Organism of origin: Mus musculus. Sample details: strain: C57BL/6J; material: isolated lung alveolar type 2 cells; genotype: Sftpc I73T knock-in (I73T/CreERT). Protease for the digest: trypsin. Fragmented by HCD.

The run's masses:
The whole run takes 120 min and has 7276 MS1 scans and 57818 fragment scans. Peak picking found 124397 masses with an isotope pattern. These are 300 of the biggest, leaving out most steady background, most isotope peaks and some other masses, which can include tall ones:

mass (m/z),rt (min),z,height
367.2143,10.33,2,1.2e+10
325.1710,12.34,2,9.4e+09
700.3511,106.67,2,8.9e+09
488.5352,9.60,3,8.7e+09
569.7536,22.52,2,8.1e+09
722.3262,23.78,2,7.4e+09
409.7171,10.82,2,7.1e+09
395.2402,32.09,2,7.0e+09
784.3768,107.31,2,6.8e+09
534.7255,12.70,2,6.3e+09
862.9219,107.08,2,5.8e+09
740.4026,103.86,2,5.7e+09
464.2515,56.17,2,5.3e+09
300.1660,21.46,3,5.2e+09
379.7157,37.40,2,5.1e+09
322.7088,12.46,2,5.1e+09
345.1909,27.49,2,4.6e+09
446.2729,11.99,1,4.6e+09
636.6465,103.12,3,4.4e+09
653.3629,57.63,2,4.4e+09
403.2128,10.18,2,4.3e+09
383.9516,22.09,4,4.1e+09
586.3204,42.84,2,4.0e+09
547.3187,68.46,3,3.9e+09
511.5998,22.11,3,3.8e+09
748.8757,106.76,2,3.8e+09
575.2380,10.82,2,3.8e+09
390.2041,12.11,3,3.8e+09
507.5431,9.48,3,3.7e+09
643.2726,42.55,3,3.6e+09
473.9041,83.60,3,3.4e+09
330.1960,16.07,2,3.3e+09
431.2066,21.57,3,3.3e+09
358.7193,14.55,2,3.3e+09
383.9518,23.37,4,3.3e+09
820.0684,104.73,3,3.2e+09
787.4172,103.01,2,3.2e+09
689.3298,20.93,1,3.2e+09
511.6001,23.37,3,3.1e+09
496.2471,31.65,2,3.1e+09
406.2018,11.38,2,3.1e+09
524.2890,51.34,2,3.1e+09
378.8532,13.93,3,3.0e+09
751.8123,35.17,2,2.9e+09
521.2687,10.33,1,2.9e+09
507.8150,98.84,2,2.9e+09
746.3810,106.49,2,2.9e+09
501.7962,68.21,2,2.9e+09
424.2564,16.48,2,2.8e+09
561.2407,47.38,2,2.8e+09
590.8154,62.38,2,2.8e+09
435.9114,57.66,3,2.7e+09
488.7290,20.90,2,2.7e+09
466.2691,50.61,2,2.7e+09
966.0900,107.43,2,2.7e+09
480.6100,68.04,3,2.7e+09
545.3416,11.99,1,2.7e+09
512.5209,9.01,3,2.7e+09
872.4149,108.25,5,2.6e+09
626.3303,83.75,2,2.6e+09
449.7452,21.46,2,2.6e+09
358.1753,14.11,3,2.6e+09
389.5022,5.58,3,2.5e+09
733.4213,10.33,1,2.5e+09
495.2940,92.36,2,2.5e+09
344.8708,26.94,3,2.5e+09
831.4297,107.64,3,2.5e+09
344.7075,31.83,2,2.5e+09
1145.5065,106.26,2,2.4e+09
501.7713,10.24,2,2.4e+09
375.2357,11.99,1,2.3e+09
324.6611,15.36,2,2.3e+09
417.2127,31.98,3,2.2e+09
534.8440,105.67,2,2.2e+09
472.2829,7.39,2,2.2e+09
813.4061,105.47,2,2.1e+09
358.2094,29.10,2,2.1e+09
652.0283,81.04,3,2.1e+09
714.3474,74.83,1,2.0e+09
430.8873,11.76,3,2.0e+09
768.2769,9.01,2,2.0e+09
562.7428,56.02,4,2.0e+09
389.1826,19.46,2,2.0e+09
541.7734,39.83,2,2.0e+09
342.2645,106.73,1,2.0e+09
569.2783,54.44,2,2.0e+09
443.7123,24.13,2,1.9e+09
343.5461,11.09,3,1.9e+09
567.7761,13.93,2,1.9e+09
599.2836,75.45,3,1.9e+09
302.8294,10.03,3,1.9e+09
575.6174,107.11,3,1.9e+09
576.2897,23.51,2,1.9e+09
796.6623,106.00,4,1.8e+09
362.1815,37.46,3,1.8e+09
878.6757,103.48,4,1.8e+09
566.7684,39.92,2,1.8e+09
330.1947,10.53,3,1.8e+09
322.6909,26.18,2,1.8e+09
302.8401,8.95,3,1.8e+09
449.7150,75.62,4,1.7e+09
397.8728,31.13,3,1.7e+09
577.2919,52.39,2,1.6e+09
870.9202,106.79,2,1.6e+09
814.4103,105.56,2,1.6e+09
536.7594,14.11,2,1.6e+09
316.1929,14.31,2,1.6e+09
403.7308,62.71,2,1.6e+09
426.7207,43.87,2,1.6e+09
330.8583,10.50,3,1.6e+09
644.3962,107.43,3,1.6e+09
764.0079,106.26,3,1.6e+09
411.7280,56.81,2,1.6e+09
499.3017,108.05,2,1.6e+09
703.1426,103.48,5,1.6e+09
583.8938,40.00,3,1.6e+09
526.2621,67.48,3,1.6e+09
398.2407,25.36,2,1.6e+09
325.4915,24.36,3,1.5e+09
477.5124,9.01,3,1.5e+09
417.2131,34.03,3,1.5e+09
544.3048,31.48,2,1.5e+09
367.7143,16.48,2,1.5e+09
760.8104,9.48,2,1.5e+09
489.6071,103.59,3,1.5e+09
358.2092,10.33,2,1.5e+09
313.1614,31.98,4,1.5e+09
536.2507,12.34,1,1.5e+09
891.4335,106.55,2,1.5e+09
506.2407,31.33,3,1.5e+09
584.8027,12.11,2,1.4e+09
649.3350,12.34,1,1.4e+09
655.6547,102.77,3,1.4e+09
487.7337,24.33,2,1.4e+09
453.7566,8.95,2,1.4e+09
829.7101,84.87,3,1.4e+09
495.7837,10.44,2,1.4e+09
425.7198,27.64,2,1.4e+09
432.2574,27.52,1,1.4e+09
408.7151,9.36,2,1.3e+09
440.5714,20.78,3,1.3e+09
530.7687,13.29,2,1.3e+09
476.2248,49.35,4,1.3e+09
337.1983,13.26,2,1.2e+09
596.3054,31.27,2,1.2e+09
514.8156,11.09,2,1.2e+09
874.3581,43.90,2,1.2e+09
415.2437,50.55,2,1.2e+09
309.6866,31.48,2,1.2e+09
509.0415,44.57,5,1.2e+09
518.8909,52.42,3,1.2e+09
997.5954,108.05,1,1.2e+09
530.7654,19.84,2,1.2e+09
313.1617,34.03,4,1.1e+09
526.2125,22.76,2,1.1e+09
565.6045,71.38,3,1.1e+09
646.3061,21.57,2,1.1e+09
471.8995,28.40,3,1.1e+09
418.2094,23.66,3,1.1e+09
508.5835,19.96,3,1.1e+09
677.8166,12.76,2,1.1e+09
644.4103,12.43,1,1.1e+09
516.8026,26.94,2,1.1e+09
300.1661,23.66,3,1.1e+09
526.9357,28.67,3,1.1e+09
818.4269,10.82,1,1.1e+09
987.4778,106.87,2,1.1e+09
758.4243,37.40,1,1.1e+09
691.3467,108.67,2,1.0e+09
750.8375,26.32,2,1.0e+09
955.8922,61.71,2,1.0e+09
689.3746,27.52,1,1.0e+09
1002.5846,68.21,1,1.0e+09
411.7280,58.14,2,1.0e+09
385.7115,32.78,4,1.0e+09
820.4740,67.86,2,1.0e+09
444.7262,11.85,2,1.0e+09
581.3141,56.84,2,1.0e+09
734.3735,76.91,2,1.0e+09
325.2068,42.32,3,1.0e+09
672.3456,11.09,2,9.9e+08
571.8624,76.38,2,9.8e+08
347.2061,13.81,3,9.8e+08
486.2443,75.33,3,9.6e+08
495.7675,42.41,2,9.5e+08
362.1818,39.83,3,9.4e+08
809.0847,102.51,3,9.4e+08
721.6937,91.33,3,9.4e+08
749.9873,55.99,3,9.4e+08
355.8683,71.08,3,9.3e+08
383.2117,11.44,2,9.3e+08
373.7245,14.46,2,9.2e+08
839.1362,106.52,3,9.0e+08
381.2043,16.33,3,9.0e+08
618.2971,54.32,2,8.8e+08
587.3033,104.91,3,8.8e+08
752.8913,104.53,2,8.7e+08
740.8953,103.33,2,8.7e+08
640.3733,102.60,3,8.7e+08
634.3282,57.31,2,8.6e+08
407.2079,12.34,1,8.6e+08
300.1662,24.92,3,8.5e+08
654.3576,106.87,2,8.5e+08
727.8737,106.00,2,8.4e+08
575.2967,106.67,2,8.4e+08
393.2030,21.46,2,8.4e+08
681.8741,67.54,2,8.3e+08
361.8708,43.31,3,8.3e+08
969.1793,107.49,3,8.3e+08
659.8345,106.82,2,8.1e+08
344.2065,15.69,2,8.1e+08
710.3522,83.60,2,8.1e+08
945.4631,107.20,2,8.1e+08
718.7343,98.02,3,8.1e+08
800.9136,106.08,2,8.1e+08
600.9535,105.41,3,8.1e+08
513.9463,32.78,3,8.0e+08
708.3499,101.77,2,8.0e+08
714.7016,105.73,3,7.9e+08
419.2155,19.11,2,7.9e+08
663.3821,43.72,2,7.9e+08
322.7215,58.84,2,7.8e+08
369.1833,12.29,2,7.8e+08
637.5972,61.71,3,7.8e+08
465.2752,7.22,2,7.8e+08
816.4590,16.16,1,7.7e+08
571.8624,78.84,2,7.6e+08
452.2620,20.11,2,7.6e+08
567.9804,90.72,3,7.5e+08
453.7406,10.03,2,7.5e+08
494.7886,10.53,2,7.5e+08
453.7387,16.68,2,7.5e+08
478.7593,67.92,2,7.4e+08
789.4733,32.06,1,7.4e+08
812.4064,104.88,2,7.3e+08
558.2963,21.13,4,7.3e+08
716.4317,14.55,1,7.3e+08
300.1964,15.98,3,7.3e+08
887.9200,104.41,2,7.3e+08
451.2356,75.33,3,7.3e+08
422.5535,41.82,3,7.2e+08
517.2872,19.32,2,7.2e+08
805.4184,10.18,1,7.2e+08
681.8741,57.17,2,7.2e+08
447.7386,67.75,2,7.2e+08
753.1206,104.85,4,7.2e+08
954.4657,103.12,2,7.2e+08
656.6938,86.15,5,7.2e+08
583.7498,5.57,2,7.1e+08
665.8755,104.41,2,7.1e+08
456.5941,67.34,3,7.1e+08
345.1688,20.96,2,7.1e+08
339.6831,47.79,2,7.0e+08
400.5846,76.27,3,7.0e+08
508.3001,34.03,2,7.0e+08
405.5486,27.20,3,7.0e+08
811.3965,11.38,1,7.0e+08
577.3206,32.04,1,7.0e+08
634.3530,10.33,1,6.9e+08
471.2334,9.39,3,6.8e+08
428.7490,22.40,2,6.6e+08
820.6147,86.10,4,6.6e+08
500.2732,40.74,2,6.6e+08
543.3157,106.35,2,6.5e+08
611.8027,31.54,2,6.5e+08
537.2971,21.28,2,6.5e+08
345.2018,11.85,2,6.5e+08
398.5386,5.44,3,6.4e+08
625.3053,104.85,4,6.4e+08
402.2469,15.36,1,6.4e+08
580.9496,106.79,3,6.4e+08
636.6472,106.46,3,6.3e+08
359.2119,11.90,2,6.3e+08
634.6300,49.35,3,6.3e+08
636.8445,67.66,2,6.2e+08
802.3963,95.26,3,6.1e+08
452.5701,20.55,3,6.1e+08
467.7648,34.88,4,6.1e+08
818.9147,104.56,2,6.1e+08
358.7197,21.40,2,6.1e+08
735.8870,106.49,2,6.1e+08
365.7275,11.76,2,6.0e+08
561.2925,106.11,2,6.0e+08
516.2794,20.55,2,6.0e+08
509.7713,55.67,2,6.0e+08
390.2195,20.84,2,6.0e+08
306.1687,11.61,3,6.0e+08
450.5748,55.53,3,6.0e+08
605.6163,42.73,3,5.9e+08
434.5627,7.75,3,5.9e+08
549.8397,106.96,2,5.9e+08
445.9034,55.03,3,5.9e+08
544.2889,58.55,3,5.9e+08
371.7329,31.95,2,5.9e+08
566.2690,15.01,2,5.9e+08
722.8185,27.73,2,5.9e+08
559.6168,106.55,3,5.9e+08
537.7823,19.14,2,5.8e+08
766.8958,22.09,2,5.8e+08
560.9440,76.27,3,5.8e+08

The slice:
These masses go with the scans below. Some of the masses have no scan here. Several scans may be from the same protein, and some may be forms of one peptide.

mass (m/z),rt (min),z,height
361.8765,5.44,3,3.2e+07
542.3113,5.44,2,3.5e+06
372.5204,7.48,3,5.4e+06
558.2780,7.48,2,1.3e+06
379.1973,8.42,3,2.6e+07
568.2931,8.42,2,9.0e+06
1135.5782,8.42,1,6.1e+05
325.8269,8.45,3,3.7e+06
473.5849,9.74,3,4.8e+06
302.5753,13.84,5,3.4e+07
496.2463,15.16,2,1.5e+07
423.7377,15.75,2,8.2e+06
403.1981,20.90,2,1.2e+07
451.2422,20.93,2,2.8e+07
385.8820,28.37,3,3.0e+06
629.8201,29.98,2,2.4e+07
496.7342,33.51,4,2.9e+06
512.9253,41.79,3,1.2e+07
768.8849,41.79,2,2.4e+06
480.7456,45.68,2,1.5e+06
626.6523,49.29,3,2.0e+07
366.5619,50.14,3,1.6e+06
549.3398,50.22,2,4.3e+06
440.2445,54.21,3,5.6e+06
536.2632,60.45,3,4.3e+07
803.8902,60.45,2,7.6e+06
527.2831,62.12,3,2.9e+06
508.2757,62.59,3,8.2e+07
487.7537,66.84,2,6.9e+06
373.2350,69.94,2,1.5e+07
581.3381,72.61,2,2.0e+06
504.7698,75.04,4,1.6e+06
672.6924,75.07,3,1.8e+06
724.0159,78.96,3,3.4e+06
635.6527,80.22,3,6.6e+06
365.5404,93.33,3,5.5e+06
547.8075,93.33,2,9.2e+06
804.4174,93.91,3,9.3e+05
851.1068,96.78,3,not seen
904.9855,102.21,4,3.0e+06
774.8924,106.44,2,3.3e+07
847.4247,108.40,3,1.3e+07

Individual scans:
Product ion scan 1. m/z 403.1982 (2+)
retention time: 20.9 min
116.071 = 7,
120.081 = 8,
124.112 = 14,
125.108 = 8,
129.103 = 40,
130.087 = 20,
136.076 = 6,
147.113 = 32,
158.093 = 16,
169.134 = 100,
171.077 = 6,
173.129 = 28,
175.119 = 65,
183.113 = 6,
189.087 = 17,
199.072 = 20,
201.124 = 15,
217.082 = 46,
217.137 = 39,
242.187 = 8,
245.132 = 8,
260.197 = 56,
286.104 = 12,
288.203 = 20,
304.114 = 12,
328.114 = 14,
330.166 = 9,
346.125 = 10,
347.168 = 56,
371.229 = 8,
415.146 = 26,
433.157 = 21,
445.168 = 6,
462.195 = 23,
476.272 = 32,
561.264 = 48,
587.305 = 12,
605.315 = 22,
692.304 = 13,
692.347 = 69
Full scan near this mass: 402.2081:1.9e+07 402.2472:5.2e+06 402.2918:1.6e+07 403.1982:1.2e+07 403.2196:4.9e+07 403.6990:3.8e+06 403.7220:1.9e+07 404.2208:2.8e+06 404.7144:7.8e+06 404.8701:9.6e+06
Annotated peaks:
ion	m/z
y1	175.119
y3	347.168
y4	462.195
y5	561.264
y6	692.304
b2	245.132
y1-NH3	158.093
y4-NH3	445.168
a2	217.137
Proposed peptide: LMVDGDR (prob. 0.99)

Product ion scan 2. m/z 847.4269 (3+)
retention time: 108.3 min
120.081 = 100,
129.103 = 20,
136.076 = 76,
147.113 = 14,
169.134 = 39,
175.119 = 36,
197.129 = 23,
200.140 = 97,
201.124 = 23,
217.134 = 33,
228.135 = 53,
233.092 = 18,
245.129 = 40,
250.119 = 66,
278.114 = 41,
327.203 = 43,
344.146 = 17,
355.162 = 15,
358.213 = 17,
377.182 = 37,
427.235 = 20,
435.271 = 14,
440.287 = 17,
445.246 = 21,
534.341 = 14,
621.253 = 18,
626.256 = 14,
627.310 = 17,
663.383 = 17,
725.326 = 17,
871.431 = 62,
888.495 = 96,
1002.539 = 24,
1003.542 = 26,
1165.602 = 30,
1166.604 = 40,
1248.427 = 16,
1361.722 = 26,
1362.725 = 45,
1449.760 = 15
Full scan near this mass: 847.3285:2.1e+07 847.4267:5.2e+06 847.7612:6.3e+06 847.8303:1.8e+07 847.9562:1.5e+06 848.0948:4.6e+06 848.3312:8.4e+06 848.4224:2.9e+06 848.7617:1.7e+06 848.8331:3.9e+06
Annotated peaks:
ion	m/z
y1	175.119
y3	435.271
y4	534.341
y5	663.383
y7	888.495
y8	1002.539
y9	1165.602
y11	1361.722
b2	278.114
b3	377.182
b5	621.253
a2	250.119
internal PV-CO	169.134
internal PV	197.129
internal LS	201.124
internal PF-CO	217.134
internal PF	245.129
internal VED	344.146
internal PQE	355.162
internal IPF	358.213
internal PFLS	445.246
F immonium	120.081
Y immonium	136.076
y8 13C	1003.542
y9 13C	1166.604
y11 13C	1362.725
Proposed peptide: NYVEDIPFLSPVYNPQEVFIR via the M+1 peak (prob. 0.25); alternatively NYVEDIPFLSPVYN(deam)PQEVFIR (prob. 0.05); alternatively none of these (prob. 0.70)
Either deamidation, or the instrument picked a heavier isotope.

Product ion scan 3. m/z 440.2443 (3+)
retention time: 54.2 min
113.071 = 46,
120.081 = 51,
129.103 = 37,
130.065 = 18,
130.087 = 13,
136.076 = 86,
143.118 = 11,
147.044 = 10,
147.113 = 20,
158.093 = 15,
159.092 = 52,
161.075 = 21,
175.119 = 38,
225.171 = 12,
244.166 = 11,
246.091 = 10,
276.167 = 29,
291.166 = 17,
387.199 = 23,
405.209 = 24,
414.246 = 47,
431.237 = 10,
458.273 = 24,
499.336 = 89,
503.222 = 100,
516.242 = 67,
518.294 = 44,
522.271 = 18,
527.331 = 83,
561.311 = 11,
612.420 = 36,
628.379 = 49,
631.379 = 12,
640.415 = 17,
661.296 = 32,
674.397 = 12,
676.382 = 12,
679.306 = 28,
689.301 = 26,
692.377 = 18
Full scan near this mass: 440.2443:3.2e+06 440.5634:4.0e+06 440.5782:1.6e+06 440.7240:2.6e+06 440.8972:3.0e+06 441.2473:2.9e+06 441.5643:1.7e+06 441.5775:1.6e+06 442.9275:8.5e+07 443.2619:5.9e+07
Annotated peaks:
ion	m/z
y1	175.119
y2	276.167
y3	405.209
y4	516.242
y5	679.306
b4	414.246
b5	527.331
b6	640.415
y1-NH3	158.093
y3-H2O	387.199
y5-H2O	661.296
a5	499.336
a6	612.420
Y immonium	136.076
Proposed peptide: RISGLIYE(-h2o)ETR (prob. 0.80); alternatively RISGLIYEE(-h2o)TR (prob. 0.05)
The doubt is over which residue is modified.

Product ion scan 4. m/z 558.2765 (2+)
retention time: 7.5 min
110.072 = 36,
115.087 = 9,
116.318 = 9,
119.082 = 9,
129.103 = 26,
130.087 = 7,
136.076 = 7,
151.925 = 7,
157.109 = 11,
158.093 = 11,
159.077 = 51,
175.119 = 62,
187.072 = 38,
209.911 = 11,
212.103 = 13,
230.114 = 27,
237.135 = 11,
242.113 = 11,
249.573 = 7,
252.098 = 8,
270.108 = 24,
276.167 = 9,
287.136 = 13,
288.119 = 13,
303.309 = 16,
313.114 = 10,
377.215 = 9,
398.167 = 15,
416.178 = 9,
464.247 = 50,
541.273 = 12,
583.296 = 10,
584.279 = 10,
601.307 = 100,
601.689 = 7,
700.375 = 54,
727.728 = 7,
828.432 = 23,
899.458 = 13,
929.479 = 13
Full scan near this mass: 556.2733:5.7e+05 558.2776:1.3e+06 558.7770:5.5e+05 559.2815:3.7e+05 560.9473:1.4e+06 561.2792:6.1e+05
Annotated peaks:
ion	m/z
y1	175.119
y2	276.167
y3	377.215
y4	464.247
y5	601.307
y6	700.375
y7	828.432
y8	929.479
b2	187.072
b3	288.119
b4	416.178
y1-H2O	157.109
y1-NH3	158.093
y5-H2O	583.296
y5-NH3	584.279
b3-H2O	270.108
b4-H2O	398.167
a2	159.077
internal TQ-H2O	212.103
internal TQ	230.114
internal VH	237.135
H immonium	110.072
Proposed peptide: DATQVHSTTR (prob. 0.99)

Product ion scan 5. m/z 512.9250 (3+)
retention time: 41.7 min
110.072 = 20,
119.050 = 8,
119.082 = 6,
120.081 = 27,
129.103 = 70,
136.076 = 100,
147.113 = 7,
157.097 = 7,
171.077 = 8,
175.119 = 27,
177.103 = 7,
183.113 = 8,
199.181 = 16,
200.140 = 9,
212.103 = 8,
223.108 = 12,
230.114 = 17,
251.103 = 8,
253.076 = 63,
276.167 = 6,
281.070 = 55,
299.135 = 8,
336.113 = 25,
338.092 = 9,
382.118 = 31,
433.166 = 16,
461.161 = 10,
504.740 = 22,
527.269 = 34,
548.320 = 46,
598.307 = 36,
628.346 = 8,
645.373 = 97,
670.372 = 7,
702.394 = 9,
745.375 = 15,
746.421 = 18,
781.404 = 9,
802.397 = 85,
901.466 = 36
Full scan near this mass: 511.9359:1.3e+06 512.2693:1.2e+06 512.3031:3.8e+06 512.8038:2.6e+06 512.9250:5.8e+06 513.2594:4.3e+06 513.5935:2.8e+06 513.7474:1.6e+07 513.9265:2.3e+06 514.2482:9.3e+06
Annotated peaks:
ion	m/z
y1	175.119
y2	276.167
y5	527.269
y6	598.307
y7	745.375
y8	802.397
y9	901.466
b2	157.097
a2	129.103
internal TQ-H2O	212.103
internal YS-CO	223.108
internal TQ	230.114
internal YS	251.103
H immonium	110.072
F immonium	120.081
Y immonium	136.076
Proposed peptide: GVYSTQVGFAGGHTR (prob. 0.99)

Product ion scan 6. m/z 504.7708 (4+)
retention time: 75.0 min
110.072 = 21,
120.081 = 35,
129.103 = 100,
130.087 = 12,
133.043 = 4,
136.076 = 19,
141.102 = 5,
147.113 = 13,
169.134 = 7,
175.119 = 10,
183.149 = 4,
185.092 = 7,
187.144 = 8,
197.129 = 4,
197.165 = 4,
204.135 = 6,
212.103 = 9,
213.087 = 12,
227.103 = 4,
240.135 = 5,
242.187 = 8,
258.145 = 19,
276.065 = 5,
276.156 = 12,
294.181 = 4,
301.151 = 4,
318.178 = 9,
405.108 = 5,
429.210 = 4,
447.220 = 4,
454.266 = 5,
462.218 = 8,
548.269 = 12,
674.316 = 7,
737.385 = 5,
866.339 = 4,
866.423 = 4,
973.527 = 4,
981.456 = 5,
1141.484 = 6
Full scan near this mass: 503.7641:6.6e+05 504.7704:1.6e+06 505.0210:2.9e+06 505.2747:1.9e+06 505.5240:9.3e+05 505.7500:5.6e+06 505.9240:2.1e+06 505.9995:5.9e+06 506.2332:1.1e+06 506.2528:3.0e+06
Annotated peaks:
ion	m/z
y1	147.113
y2	204.135
y3	318.178
y4	447.220
y5	548.269
b2	242.187
b8	973.527
y1-H2O	129.103
y1-NH3	130.087
y3-NH3	301.151
y4-H2O	429.210
H immonium	110.072
F immonium	120.081
Y immonium	136.076
Proposed peptide: KLYGVQFHPEVGLTENGK (prob. 0.90)

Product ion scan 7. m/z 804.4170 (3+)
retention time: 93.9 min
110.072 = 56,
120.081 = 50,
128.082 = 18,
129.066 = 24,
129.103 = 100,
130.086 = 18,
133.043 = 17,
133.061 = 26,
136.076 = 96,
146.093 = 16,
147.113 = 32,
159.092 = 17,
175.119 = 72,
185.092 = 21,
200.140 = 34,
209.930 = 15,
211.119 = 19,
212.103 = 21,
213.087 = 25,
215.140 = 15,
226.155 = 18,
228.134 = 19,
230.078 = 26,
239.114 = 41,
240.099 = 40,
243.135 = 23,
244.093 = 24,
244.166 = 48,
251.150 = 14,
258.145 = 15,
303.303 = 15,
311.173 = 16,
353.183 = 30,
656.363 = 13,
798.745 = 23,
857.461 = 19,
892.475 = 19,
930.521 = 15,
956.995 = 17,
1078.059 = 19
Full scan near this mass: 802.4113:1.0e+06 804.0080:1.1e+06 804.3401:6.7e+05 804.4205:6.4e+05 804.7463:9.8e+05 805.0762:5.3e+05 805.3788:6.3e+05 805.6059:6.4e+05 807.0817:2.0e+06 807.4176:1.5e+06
Annotated peaks:
ion	m/z
y1	175.119
y17 2+	892.475
y18 2+	956.995
y20 2+	1078.059
b2-H2O	239.114
b2-NH3	240.099
b3-NH3	353.183
parent-NH3 3+	798.745
Proposed peptide: QQLEEALNAAREEEGNLAAAKR (prob. 0.60); alternatively none of these (prob. 0.40)

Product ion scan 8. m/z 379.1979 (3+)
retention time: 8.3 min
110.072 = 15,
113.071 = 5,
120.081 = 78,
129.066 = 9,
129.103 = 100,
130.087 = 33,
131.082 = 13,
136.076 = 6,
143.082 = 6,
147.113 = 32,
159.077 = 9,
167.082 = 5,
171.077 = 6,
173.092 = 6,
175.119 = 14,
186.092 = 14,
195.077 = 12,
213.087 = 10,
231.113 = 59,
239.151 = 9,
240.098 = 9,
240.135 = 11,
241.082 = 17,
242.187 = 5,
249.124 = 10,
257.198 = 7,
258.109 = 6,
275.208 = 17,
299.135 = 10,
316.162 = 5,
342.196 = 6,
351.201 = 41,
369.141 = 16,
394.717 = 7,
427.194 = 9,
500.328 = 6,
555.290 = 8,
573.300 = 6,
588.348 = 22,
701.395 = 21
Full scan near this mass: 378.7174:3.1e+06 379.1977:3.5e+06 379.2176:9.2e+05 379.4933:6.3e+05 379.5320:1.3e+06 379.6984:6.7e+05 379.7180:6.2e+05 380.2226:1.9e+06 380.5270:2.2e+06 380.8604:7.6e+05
Annotated peaks:
ion	m/z
y1	147.113
y2	275.208
y5	588.348
y6	701.395
y6 2+	351.201
y7 2+	394.717
y1-H2O	129.103
y1-NH3	130.087
y2-H2O	257.198
a2	249.124
internal SP(ox)G-H2O	240.098
internal SP(ox)G	258.109
internal P(ox)GQ	299.135
internal P(ox)GQQ	427.194
internal P(ox)GQQK	555.290
F immonium	120.081
Proposed peptide: EFASP(ox)GQQKK (prob. 0.90)

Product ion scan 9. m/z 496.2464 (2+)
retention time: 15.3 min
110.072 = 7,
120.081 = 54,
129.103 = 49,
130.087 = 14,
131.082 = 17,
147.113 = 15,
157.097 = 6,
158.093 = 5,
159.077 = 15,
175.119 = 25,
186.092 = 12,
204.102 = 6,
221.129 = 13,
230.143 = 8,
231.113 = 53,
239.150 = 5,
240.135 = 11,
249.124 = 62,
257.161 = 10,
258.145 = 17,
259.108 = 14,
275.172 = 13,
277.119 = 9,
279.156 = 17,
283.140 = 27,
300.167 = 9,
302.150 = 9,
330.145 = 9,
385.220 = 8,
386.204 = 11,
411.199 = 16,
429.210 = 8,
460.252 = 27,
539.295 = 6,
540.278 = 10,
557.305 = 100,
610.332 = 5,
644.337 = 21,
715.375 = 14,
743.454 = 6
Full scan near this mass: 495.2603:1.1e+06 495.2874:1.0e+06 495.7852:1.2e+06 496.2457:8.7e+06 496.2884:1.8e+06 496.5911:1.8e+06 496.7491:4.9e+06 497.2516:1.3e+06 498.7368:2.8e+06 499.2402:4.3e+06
Compared with scan 8, the neutral mass is about 144.09 Da lighter. The peaks in common include that scan's y1. Shifted by that mass, divided by the ion's charge: that scan's y6 to 557.305 (y5 here), y6 2+ to 279.156 (y5 2+ here).
Annotated peaks:
ion	m/z
y1	147.113
y2	275.172
y4	460.252
y5	557.305
y5 2+	279.156
y6	644.337
y7	715.375
b2	277.119
y1-H2O	129.103
y1-NH3	130.087
y2-H2O	257.161
y2-NH3	258.145
y3-H2O	385.220
y3-NH3	386.204
y5-NH3	540.278
b2-H2O	259.108
b3-H2O	330.145
a2	249.124
internal AS-CO	131.082
internal AS	159.077
internal PGQ	283.140
internal PGQQ	411.199
F immonium	120.081
Proposed peptide: EFASPGQQK (prob. 0.99)

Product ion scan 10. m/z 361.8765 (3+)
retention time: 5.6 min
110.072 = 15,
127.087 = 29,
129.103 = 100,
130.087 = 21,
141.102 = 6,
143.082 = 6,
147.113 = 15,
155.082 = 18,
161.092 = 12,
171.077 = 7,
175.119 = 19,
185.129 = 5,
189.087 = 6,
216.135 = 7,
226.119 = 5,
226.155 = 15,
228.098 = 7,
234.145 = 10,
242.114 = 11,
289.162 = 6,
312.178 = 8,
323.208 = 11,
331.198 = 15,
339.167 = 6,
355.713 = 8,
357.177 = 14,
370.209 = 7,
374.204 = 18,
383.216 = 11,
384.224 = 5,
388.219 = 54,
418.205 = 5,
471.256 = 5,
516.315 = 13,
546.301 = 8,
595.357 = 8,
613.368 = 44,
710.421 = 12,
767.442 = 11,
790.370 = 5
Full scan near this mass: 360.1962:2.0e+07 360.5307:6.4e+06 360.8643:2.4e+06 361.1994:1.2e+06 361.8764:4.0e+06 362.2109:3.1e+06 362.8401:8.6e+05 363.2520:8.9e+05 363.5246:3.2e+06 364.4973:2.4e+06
Annotated peaks:
ion	m/z
y1	147.113
y2	234.145
y3	331.198
y4	388.219
y5	516.315
y6	613.368
y7	710.421
y7 2+	355.713
y8	767.442
y8 2+	384.224
b4	374.204
b5	471.256
y1-H2O	129.103
y1-NH3	130.087
y2-H2O	216.135
y4-H2O	370.209
y6-H2O	595.357
b4-NH3	357.177
internal GP-CO	127.087
internal GP	155.082
internal TS-CO	161.092
internal TS-H2O	171.077
internal TS	189.087
internal PK	226.155
internal SGP	242.114
internal PPK	323.208
internal SGPP	339.167
Proposed peptide: KTSGPPKGPSK (prob. 0.99)

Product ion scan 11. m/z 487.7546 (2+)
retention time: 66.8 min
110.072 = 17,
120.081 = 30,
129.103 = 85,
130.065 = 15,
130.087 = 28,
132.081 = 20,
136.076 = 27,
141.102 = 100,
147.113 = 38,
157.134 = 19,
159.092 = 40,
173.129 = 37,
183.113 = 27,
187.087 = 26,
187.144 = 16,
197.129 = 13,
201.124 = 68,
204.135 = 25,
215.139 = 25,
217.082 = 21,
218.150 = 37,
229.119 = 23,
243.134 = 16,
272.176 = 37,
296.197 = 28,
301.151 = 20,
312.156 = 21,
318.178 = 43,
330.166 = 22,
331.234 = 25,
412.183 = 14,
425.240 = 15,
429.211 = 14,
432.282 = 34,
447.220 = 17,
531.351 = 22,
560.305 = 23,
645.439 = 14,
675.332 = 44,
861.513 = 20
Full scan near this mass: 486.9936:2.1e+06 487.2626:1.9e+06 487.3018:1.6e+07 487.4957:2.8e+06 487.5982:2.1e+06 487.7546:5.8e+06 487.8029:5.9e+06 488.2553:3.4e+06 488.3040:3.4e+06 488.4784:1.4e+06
Annotated peaks:
ion	m/z
y1	147.113
y2	204.135
y3	318.178
y4	447.220
y5	560.305
y6	675.332
y1-H2O	129.103
y1-NH3	130.087
y3-NH3	301.151
y4-H2O	429.211
a2	272.176
W immonium	159.092
Proposed peptide: LWDLENGK (prob. 0.99)
Further peaks fit a co-eluting peptide: LSEIVTLAK [z=2] - b2 201.124, y2 218.150, b3 330.166, y3 331.234, y4 432.282, y5 531.351

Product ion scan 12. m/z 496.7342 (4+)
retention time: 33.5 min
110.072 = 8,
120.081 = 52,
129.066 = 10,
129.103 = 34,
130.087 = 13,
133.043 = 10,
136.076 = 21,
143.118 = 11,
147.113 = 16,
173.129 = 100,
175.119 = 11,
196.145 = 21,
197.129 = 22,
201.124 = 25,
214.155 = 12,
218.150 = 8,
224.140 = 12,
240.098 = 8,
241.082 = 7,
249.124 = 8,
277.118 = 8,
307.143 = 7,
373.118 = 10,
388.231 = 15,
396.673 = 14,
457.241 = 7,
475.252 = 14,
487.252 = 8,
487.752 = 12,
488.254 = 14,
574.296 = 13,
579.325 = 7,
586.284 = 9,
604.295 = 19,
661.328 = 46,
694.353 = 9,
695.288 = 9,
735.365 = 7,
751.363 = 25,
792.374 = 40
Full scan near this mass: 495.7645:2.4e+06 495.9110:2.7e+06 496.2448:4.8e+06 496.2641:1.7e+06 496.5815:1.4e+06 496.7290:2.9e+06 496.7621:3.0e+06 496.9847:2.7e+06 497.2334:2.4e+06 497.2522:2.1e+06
Annotated peaks:
ion	m/z
y1	147.113
y4	579.325
y5	694.353
y1-H2O	129.103
y1-NH3	130.087
F immonium	120.081
C(cam) immonium	133.043
Proposed peptide: EKDASTC(cam)QEQLDEFRK (prob. 0.60); alternatively none of these (prob. 0.40)

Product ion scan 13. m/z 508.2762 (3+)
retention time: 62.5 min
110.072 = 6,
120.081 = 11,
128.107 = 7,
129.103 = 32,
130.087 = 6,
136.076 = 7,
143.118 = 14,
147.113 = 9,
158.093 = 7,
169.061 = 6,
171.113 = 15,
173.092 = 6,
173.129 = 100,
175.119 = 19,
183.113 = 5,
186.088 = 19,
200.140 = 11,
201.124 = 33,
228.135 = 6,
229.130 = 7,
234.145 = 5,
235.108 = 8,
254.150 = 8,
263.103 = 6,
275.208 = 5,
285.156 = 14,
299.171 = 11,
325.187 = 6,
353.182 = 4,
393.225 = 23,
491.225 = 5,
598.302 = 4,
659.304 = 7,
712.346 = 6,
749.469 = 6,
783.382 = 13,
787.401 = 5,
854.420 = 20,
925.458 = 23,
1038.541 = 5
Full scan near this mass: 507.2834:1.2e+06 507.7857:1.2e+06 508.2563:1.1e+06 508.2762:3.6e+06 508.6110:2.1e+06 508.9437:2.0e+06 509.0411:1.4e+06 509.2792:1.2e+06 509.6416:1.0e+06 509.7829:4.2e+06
Annotated peaks:
ion	m/z
y1	147.113
y2	275.208
y4	598.302
y5	712.346
y6	783.382
y7	854.420
y8	925.458
y9	1038.541
b2	201.124
y1-H2O	129.103
y1-NH3	130.087
b2-H2O	183.113
a2	173.129
internal VA-CO	143.118
internal AN-CO	158.093
internal VA	171.113
internal AN	186.088
internal NL-CO	200.140
internal NL	228.135
internal VAN	285.156
internal ANL	299.171
Y immonium	136.076
Proposed peptide: SLVANLAAANC(cam)YKK (prob. 0.99)

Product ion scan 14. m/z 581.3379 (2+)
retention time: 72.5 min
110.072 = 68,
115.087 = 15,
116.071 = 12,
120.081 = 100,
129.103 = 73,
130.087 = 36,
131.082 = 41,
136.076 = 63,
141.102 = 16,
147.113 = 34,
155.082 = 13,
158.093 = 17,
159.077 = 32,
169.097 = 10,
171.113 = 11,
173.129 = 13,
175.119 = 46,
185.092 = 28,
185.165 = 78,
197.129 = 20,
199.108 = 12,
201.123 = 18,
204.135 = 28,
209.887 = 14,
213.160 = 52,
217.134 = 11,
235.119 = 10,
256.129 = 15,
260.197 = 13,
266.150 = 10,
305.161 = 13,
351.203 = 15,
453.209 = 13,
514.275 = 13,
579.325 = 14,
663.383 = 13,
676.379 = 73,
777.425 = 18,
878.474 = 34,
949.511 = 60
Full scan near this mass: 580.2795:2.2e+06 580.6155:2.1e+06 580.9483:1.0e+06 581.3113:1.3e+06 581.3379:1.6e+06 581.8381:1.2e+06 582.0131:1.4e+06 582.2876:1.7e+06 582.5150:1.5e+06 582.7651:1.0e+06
Annotated peaks:
ion	m/z
y1	175.119
y5	579.325
y6	676.379
y7	777.425
y8	878.474
y9	949.511
b2	213.160
y1-NH3	158.093
y2-NH3	305.161
a2	185.165
internal SA-CO	131.082
internal SA	159.077
internal AV	171.113
internal PS	185.092
internal TP	199.108
internal PSA	256.129
F immonium	120.081
Proposed peptide: VLATTPSAVFR (prob. 0.99)

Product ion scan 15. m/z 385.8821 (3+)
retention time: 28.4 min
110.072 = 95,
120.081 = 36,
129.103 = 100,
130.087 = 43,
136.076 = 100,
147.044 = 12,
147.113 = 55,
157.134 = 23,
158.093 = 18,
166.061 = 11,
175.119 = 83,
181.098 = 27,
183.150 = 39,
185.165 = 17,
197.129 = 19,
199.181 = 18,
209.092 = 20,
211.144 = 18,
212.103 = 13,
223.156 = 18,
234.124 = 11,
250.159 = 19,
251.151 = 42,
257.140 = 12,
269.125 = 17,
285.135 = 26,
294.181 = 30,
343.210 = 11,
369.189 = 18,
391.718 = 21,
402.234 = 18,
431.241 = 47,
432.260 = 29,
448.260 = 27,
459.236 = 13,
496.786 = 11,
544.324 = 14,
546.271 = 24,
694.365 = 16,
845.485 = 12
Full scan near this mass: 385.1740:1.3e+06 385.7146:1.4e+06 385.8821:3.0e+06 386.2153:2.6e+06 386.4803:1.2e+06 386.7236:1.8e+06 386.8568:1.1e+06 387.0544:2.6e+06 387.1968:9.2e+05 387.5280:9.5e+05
Annotated peaks:
ion	m/z
y1	175.119
y3	343.210
y4 2+	250.159
y7 2+	391.718
y8 2+	448.260
y9 2+	496.786
y1-NH3	158.093
y6-NH3	694.365
internal PDR	369.189
Y immonium	136.076
Proposed peptide: YPLAPDRAPR (prob. 0.99)

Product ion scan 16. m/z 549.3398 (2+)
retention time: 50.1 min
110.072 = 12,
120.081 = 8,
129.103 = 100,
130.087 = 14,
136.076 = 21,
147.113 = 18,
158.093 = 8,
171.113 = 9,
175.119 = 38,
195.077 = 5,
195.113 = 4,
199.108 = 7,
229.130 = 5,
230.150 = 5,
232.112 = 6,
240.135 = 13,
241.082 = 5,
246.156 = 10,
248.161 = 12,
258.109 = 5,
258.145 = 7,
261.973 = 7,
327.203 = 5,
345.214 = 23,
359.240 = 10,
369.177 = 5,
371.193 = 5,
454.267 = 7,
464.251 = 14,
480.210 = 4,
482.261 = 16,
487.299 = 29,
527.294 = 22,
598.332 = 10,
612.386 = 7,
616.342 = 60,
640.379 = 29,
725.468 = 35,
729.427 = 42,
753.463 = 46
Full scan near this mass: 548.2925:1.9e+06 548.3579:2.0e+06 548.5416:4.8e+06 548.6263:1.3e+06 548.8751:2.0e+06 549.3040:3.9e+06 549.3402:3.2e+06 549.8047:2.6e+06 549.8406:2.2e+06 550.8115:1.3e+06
Annotated peaks:
ion	m/z
y1	147.113
y2	248.161
y3	345.214
b4	527.294
b5	640.379
b6	753.463
y1-H2O	129.103
y1-NH3	130.087
y2-H2O	230.150
y3-H2O	327.203
a5	612.386
a6	725.468
internal LQE	371.193
Proposed peptide: RLQELLPTK (prob. 0.99)

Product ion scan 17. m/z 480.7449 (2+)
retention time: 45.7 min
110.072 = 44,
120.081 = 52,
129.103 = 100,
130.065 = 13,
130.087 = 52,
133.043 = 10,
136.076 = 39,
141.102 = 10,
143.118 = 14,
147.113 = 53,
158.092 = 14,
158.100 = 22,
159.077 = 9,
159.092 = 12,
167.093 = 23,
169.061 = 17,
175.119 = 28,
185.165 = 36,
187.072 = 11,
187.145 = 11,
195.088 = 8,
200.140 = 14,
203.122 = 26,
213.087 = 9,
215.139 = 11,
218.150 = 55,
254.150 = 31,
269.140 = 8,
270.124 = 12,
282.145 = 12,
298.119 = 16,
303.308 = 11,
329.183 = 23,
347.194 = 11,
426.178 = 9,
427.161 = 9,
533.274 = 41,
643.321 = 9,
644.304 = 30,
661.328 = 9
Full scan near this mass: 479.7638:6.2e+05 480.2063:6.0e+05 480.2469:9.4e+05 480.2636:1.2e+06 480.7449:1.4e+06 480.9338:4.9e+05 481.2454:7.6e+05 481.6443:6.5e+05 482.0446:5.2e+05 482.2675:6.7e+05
Annotated peaks:
ion	m/z
y1	147.113
y2	218.150
y3	347.194
y4	533.274
y5	661.328
b2	187.072
y1-H2O	129.103
y1-NH3	130.087
y2-H2O	200.140
y3-H2O	329.183
y5-H2O	643.321
y5-NH3	644.304
b2-H2O	169.061
b3-H2O	282.145
a2	159.077
W immonium	159.092
Proposed peptide: EGIQWEAK (prob. 0.98)

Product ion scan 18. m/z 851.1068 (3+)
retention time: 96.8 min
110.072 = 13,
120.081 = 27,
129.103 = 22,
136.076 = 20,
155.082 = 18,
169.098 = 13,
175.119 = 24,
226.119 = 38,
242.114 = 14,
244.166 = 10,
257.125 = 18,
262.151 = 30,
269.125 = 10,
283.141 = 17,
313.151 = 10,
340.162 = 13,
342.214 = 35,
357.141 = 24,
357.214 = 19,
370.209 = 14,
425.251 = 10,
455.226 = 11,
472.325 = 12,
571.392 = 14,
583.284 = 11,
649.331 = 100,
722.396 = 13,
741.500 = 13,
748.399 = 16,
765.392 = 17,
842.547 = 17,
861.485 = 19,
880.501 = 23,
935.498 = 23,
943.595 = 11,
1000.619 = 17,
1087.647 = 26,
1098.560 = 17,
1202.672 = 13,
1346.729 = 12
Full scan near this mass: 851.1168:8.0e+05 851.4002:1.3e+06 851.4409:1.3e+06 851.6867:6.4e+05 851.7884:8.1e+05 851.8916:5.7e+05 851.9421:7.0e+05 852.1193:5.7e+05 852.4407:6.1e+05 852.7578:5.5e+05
Annotated peaks:
ion	m/z
y6	649.331
y7	748.399
y8	861.485
y19 2+	935.498
b4	257.125
b5	370.209
y1-H2O	129.103
a5	342.214
internal PNG	269.125
internal PAN	283.141
internal PQS	313.151
internal PANG	340.162
internal PQSAA	455.226
internal PQSAAQ	583.284
F immonium	120.081
Proposed peptide: AGAGLPQSAAQQSAPANGILVPNGFSK (prob. 0.60); alternatively none of these (prob. 0.40)

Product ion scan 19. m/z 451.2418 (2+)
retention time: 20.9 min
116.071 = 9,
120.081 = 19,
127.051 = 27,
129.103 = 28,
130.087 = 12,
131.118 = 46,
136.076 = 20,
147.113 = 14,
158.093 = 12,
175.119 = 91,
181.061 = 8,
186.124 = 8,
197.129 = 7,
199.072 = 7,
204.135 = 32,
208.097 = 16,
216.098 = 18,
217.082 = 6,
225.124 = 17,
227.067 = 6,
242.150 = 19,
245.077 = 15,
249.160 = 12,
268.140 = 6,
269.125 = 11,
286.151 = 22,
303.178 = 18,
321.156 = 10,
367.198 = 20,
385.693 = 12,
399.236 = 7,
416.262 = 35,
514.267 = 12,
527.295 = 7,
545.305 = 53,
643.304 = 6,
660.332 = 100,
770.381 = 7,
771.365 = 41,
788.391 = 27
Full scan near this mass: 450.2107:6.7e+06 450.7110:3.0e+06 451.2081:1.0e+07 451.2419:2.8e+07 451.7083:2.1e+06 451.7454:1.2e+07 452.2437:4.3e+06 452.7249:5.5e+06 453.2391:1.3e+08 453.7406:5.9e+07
Annotated peaks:
ion	m/z
y1	175.119
y2	303.178
y3	416.262
y4	545.305
y5	660.332
y6	788.391
b2	242.150
y1-NH3	158.093
y2-NH3	286.151
y3-NH3	399.236
y4-H2O	527.295
y5-NH3	643.304
y6-H2O	770.381
y6-NH3	771.365
y6-H2O 2+	385.693
b2-NH3	225.124
internal DE-CO	217.082
internal DE-H2O	227.067
internal DE	245.077
Proposed peptide: LQDELQR (prob. 0.99)

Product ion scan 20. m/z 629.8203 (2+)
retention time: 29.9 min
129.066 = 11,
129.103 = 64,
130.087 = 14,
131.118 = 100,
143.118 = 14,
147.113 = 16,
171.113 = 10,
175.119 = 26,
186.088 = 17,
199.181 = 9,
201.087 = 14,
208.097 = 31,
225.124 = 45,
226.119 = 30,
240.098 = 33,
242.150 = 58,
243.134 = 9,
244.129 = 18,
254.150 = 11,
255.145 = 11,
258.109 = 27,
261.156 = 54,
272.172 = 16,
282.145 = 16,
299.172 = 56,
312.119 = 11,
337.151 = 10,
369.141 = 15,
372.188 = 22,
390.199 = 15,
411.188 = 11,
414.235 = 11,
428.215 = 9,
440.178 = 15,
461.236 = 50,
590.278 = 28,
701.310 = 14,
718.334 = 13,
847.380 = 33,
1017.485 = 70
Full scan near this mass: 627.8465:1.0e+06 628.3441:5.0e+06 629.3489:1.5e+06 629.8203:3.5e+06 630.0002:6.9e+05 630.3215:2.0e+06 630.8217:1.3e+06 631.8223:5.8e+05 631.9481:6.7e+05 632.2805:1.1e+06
Annotated peaks:
ion	m/z
y1	147.113
y2	261.156
y3	390.199
y4	461.236
y5	590.278
y6	718.334
y7	847.380
y9	1017.485
b2	242.150
b3	299.172
y1-H2O	129.103
y1-NH3	130.087
y2-NH3	244.129
y3-H2O	372.188
y6-NH3	701.310
b2-NH3	225.124
b3-NH3	282.145
internal GL-CO	143.118
internal GL	171.113
internal QG	186.088
internal EA	201.087
internal EQ-H2O	240.098
internal LE	243.134
internal EQ	258.109
internal QGLE	428.215
Proposed peptide: LQGLEQEAENK (prob. 0.99)

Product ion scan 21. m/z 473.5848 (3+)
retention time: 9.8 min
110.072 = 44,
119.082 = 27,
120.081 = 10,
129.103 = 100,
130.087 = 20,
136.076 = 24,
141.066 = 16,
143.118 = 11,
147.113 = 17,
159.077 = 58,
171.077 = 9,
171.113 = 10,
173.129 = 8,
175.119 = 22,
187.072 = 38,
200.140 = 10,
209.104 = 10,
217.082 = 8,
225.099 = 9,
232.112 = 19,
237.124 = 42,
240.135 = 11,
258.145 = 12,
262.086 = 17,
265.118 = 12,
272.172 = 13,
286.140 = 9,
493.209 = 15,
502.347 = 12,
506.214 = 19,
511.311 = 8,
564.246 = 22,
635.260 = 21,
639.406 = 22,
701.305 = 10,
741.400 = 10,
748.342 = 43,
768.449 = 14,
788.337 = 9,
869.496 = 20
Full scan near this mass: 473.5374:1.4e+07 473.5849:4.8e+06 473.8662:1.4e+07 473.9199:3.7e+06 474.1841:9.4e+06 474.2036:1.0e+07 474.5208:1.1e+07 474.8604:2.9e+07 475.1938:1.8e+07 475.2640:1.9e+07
Annotated peaks:
ion	m/z
y1	147.113
y4	502.347
y5	639.406
y6	768.449
y7	869.496
b2	187.072
b3	286.140
y1-H2O	129.103
y1-NH3	130.087
a2	159.077
a3	258.145
H immonium	110.072
Y immonium	136.076
Proposed peptide: DAVTYTEHAKRK (prob. 0.99)

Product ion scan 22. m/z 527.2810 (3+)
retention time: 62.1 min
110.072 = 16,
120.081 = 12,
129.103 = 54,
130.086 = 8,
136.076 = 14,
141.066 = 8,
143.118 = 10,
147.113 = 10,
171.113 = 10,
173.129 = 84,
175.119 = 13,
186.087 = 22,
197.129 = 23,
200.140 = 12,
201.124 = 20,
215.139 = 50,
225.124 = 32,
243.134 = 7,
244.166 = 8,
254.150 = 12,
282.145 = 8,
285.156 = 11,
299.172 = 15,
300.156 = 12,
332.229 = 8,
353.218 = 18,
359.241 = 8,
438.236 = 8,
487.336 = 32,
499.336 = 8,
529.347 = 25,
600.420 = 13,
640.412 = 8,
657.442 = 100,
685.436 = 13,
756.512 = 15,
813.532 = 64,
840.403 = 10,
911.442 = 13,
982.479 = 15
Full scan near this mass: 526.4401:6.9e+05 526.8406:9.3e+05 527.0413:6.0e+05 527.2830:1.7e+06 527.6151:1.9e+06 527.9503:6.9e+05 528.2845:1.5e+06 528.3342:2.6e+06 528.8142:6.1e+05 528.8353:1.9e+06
Annotated peaks:
ion	m/z
y1	147.113
y2	332.229
y6	840.403
y7	911.442
y8	982.479
b2	201.124
y1-H2O	129.103
y1-NH3	130.086
b4-H2O	353.218
a2	173.129
internal VAN	285.156
internal ANL	299.172
Y immonium	136.076
Proposed peptide: SLVANLAAANC(cam)YK(cam)K (prob. 0.40); alternatively none of these (prob. 0.60)

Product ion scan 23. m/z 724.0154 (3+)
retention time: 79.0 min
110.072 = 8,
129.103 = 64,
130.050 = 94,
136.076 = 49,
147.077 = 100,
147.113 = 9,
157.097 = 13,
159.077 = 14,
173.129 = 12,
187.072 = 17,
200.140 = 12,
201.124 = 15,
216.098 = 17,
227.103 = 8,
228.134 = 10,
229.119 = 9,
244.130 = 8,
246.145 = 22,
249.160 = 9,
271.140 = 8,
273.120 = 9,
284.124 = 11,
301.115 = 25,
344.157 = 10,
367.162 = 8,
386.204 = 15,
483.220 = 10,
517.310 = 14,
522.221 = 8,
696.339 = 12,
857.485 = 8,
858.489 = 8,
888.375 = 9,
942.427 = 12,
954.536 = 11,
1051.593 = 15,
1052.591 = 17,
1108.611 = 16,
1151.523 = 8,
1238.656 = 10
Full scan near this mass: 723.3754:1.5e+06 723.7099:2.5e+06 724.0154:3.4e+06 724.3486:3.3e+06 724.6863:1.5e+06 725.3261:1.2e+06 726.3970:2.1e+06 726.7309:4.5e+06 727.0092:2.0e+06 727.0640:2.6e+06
Annotated peaks:
ion	m/z
y1	147.077
y2	246.145
y10	1151.523
b2	157.097
b3	271.140
y1-NH3	130.050
y2-H2O	228.134
y2-NH3	229.119
y4-H2O	386.204
b6-NH3	483.220
a2	129.103
internal TG	159.077
internal TV-CO	173.129
internal EG	187.072
internal TV	201.124
internal NT	216.098
internal PE	227.103
internal DK	244.130
internal NTG	273.120
internal PEG	284.124
internal NTGA	344.157
internal YDKD	522.221
Y immonium	136.076
Proposed peptide: GVNTGAVGSYIYDKDPEGTVQ (prob. 0.90)

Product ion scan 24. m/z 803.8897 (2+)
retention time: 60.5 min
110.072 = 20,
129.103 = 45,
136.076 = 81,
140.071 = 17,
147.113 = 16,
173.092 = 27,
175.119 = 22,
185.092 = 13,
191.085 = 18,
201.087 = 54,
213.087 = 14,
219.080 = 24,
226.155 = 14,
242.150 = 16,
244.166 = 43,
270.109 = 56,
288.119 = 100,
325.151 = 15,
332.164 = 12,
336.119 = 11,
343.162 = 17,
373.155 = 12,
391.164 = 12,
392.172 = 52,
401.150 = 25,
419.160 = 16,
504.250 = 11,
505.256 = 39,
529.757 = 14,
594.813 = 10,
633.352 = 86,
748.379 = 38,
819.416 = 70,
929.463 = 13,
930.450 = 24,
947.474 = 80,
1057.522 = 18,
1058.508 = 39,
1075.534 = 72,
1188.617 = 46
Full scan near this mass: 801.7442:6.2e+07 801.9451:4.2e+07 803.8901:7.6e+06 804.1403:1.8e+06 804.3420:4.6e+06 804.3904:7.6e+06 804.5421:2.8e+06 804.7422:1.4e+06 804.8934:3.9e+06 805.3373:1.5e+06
Annotated peaks:
ion	m/z
y1	175.119
y3	392.172
y4	505.256
y5	633.352
y6	748.379
y7	819.416
y8	947.474
y9	1075.534
y10	1188.617
y10 2+	594.813
b2	201.087
b3	288.119
b4	419.160
y8-H2O	929.463
y8-NH3	930.450
y9-H2O	1057.522
y9-NH3	1058.508
y9-NH3 2+	529.757
b3-H2O	270.109
b4-H2O	401.150
a2	173.092
a4	391.164
internal SM-CO	191.085
internal SM	219.080
internal LQ	242.150
internal SML	332.164
Proposed peptide: AESMLQQADKLGC(cam)R (prob. 0.99)

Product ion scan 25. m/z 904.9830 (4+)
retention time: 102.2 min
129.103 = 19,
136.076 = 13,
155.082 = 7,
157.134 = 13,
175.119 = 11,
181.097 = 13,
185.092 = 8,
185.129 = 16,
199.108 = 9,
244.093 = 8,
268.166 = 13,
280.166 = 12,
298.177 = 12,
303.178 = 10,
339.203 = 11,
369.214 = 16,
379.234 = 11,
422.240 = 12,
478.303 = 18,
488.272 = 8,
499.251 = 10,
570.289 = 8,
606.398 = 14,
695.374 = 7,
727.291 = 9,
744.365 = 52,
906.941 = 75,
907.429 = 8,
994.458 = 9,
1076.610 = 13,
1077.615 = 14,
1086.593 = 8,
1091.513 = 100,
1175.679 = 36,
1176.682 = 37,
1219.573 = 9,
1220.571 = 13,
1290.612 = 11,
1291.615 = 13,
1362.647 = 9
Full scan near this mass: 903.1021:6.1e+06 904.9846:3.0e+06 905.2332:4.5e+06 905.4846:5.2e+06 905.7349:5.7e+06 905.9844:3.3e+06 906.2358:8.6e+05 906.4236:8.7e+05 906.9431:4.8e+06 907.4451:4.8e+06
Annotated peaks:
ion	m/z
y1	175.119
y2	303.178
y6	744.365
y7	907.429
y8	994.458
y9	1091.513
y10	1219.573
y11	1290.612
b2	185.129
b6	499.251
b7	570.289
b12	1076.610
b13	1175.679
a2	157.134
internal PG	155.082
internal PT-H2O	181.097
internal PS	185.092
internal PT	199.108
internal ADG	244.093
internal AVP	268.166
internal VPT-H2O	280.166
internal VPT	298.177
internal APGL	339.203
internal AVPT	369.214
internal PPLA	379.234
internal PPLAV	478.303
Y immonium	136.076
b12 13C	1077.615
b13 13C	1176.682
y11 13C	1291.615
Proposed peptide: LAADGAAKPPLAVPTVAPGLATTTAAAQPSYPSQEQR (prob. 0.90)

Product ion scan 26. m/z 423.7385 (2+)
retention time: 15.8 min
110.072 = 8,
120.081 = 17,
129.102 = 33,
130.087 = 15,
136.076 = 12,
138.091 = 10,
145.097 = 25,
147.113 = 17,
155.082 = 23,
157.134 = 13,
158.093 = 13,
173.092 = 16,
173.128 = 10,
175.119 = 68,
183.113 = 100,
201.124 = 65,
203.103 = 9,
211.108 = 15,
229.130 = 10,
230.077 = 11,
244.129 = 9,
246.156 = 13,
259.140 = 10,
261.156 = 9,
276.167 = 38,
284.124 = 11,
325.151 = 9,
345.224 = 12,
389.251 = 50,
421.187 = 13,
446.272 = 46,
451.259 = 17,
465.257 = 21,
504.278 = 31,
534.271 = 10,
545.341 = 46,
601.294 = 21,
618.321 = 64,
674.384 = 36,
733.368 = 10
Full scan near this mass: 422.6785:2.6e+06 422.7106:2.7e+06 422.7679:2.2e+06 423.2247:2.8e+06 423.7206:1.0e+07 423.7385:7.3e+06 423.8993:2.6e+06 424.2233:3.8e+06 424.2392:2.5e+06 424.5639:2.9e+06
Annotated peaks:
ion	m/z
y1	175.119
y2	246.156
y3	345.224
y4	446.272
y5	545.341
y6	674.384
b2	173.092
y1-NH3	158.093
y2-NH3	229.130
b2-H2O	155.082
b3-H2O	284.124
a2	145.097
Proposed peptide: ATEVTVAR (prob. 0.99)

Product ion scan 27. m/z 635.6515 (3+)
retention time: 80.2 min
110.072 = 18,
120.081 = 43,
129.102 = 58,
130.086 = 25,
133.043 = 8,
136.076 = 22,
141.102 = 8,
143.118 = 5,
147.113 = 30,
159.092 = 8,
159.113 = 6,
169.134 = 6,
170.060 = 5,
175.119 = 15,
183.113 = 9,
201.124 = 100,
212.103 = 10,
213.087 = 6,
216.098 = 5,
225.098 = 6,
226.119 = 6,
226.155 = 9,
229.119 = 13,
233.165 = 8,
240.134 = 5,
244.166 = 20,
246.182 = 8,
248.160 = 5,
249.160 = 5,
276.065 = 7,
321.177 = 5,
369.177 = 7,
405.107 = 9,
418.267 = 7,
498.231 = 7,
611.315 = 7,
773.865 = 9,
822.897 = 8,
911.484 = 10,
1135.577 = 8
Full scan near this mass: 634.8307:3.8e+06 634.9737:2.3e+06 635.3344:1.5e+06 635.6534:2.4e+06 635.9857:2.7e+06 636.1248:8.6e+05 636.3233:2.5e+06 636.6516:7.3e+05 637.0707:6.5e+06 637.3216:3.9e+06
Annotated peaks:
ion	m/z
y1	147.113
y2	246.182
y3 2+	159.113
y4	418.267
y9	911.484
y11	1135.577
b2	229.119
y1-H2O	129.102
y1-NH3	130.086
a2	201.124
internal QS	216.098
internal SH	225.098
H immonium	110.072
F immonium	120.081
Proposed peptide: DLQGDIQSHSTSFATAVK (prob. 0.90)

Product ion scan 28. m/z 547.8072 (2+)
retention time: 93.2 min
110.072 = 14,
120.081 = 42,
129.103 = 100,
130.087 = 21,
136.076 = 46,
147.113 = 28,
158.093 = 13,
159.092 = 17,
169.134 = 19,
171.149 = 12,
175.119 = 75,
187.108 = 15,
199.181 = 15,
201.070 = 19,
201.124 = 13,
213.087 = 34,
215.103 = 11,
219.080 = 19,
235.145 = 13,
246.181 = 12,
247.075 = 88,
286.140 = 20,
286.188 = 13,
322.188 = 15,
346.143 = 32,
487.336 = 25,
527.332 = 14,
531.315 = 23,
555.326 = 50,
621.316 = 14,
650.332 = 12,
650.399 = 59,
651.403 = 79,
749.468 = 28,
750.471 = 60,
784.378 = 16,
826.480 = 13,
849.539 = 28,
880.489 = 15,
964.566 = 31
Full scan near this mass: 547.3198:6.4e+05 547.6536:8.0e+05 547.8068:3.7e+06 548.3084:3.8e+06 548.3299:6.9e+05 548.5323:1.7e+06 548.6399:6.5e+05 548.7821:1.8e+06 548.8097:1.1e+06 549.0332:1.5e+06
Annotated peaks:
ion	m/z
y1	175.119
y4	487.336
y5	650.399
y6	749.468
b2	247.075
b3	346.143
y1-NH3	158.093
y2-NH3	286.188
a2	219.080
Y immonium	136.076
Proposed peptide: MDVVYALKR (prob. 0.99)

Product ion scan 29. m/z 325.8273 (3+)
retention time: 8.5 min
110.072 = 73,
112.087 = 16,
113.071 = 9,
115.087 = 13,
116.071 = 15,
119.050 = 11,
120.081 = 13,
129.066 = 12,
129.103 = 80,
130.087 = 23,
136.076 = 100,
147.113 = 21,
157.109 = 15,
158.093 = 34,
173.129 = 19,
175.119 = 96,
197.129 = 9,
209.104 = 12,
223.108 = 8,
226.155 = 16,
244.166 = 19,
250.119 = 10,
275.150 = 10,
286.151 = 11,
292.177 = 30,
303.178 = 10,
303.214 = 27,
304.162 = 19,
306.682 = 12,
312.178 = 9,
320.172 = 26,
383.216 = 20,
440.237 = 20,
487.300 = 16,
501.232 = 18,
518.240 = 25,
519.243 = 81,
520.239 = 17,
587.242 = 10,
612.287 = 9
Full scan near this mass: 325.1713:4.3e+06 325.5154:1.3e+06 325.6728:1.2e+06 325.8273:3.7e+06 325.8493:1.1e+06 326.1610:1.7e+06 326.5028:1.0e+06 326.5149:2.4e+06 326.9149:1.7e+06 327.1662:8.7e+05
Annotated peaks:
ion	m/z
y1	175.119
y2	303.178
y3	440.237
y5	612.287
y1-H2O	157.109
y1-NH3	158.093
y2-NH3	286.151
H immonium	110.072
R-NH3 immonium	112.087
Y immonium	136.076
Proposed peptide: LYSGDHQR (prob. 0.98)

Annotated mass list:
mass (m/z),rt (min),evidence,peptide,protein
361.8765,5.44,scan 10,KTSGPPKGPSK,Crip2
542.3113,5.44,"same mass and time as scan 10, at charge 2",KTSGPPKGPSK,Crip2
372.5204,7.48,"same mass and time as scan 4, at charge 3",DATQVHSTTR,Irf2bp2
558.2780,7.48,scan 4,DATQVHSTTR,Irf2bp2
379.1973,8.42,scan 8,EFASP(ox)GQQKK,Tmem109
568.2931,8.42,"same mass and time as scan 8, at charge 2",EFASP(ox)GQQKK,Tmem109
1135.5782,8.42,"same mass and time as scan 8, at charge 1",EFASP(ox)GQQKK,Tmem109
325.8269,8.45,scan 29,LYSGDHQR,Plekha7
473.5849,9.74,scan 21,DAVTYTEHAKRK,H4c1
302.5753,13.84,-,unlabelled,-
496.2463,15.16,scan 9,EFASPGQQK,Tmem109
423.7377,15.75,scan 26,ATEVTVAR,Macf1
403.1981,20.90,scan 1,LMVDGDR,Pls3
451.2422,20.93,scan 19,LQDELQR,Cgn
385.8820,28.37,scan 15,YPLAPDRAPR,Irf2bp2
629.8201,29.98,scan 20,LQGLEQEAENK,Cgn
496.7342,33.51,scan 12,EKDASTC(cam)QEQLDEFRK (uncertain),"Macf1, if the peptide is right"
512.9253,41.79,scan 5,GVYSTQVGFAGGHTR,Msra
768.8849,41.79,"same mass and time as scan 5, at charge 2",GVYSTQVGFAGGHTR,Msra
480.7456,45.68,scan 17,EGIQWEAK,Chd4
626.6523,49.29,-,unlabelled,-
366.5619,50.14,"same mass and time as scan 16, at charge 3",RLQELLPTK,Ggcx
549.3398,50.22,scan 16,RLQELLPTK,Ggcx
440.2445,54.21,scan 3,RISGLIYE(-h2o)ETR (site uncertain),H4c1
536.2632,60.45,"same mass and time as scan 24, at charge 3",AESMLQQADKLGC(cam)R,Pls3
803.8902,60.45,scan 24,AESMLQQADKLGC(cam)R,Pls3
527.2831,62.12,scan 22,SLVANLAAANC(cam)YK(cam)K (only a guess),"Adk, if the peptide is right"
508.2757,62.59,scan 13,SLVANLAAANC(cam)YKK,Adk
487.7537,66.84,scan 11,LWDLENGK,Skic8
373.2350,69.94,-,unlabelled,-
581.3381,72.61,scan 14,VLATTPSAVFR,Aaas
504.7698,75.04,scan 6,KLYGVQFHPEVGLTENGK,Gmps
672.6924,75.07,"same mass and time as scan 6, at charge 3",KLYGVQFHPEVGLTENGK,Gmps
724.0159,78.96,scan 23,GVNTGAVGSYIYDKDPEGTVQ,Crip2
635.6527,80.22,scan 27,DLQGDIQSHSTSFATAVK,Macf1
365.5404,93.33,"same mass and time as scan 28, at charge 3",MDVVYALKR,H4c1
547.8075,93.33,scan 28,MDVVYALKR,H4c1
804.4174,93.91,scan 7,QQLEEALNAAREEEGNLAAAKR (uncertain),"a variant or close relative of Cgn, if the peptide is right"
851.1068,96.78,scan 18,AGAGLPQSAAQQSAPANGILVPNGFSK (uncertain),"Irf2bp2, if the peptide is right"
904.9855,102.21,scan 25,LAADGAAKPPLAVPTVAPGLATTTAAAQPSYPSQEQR,Limd1
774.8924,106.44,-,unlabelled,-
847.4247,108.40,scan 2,NYVEDIPFLSPVYNPQEVFIR via the M+1 peak (only a guess),"Acp6, if the peptide is right"

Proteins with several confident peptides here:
- Scans 1 and 24: 2 peptides of Plastin-3 (Pls3, Q99K51). These scans cover residues 60-66 and 337-350 of its 630 residues.
- Scans 3, 21 and 28: 3 peptides of Histone H4 (H4c1, P62806). These scans cover residues 46-56, 69-80 and 85-93 of its 103 residues.
- Scans 4 and 15: 2 peptides of Interferon regulatory factor 2-binding protein 2 (Irf2bp2, E9Q1P8). These scans cover residues 114-123 and 426-435 of its 570 residues. Scan 18 may belong here too.
- Scans 8 and 9: 2 peptides of Voltage-gated monoatomic cation channel TMEM109 (Tmem109, Q3UBX0). These scans cover residues 38-47 of its 243 residues.
- Scans 10 and 23: 2 peptides of Cysteine-rich protein 2 (Crip2, Q9DCT8). These scans cover residues 102-112 and 187-207 of its 208 residues.
- Scans 19 and 20: 2 peptides of Cingulin (Cgn, P59242). These scans cover residues 899-905 and 931-941 of its 1191 residues. Scan 7 may belong here too.
- Scans 26 and 27: 2 peptides of Microtubule-actin cross-linking factor 1, isoforms 1/2/3/4 (Macf1, Q9QXZ0). These scans cover residues 3622-3639 and 4523-4530 of its 7354 residues. Scan 12 may belong here too.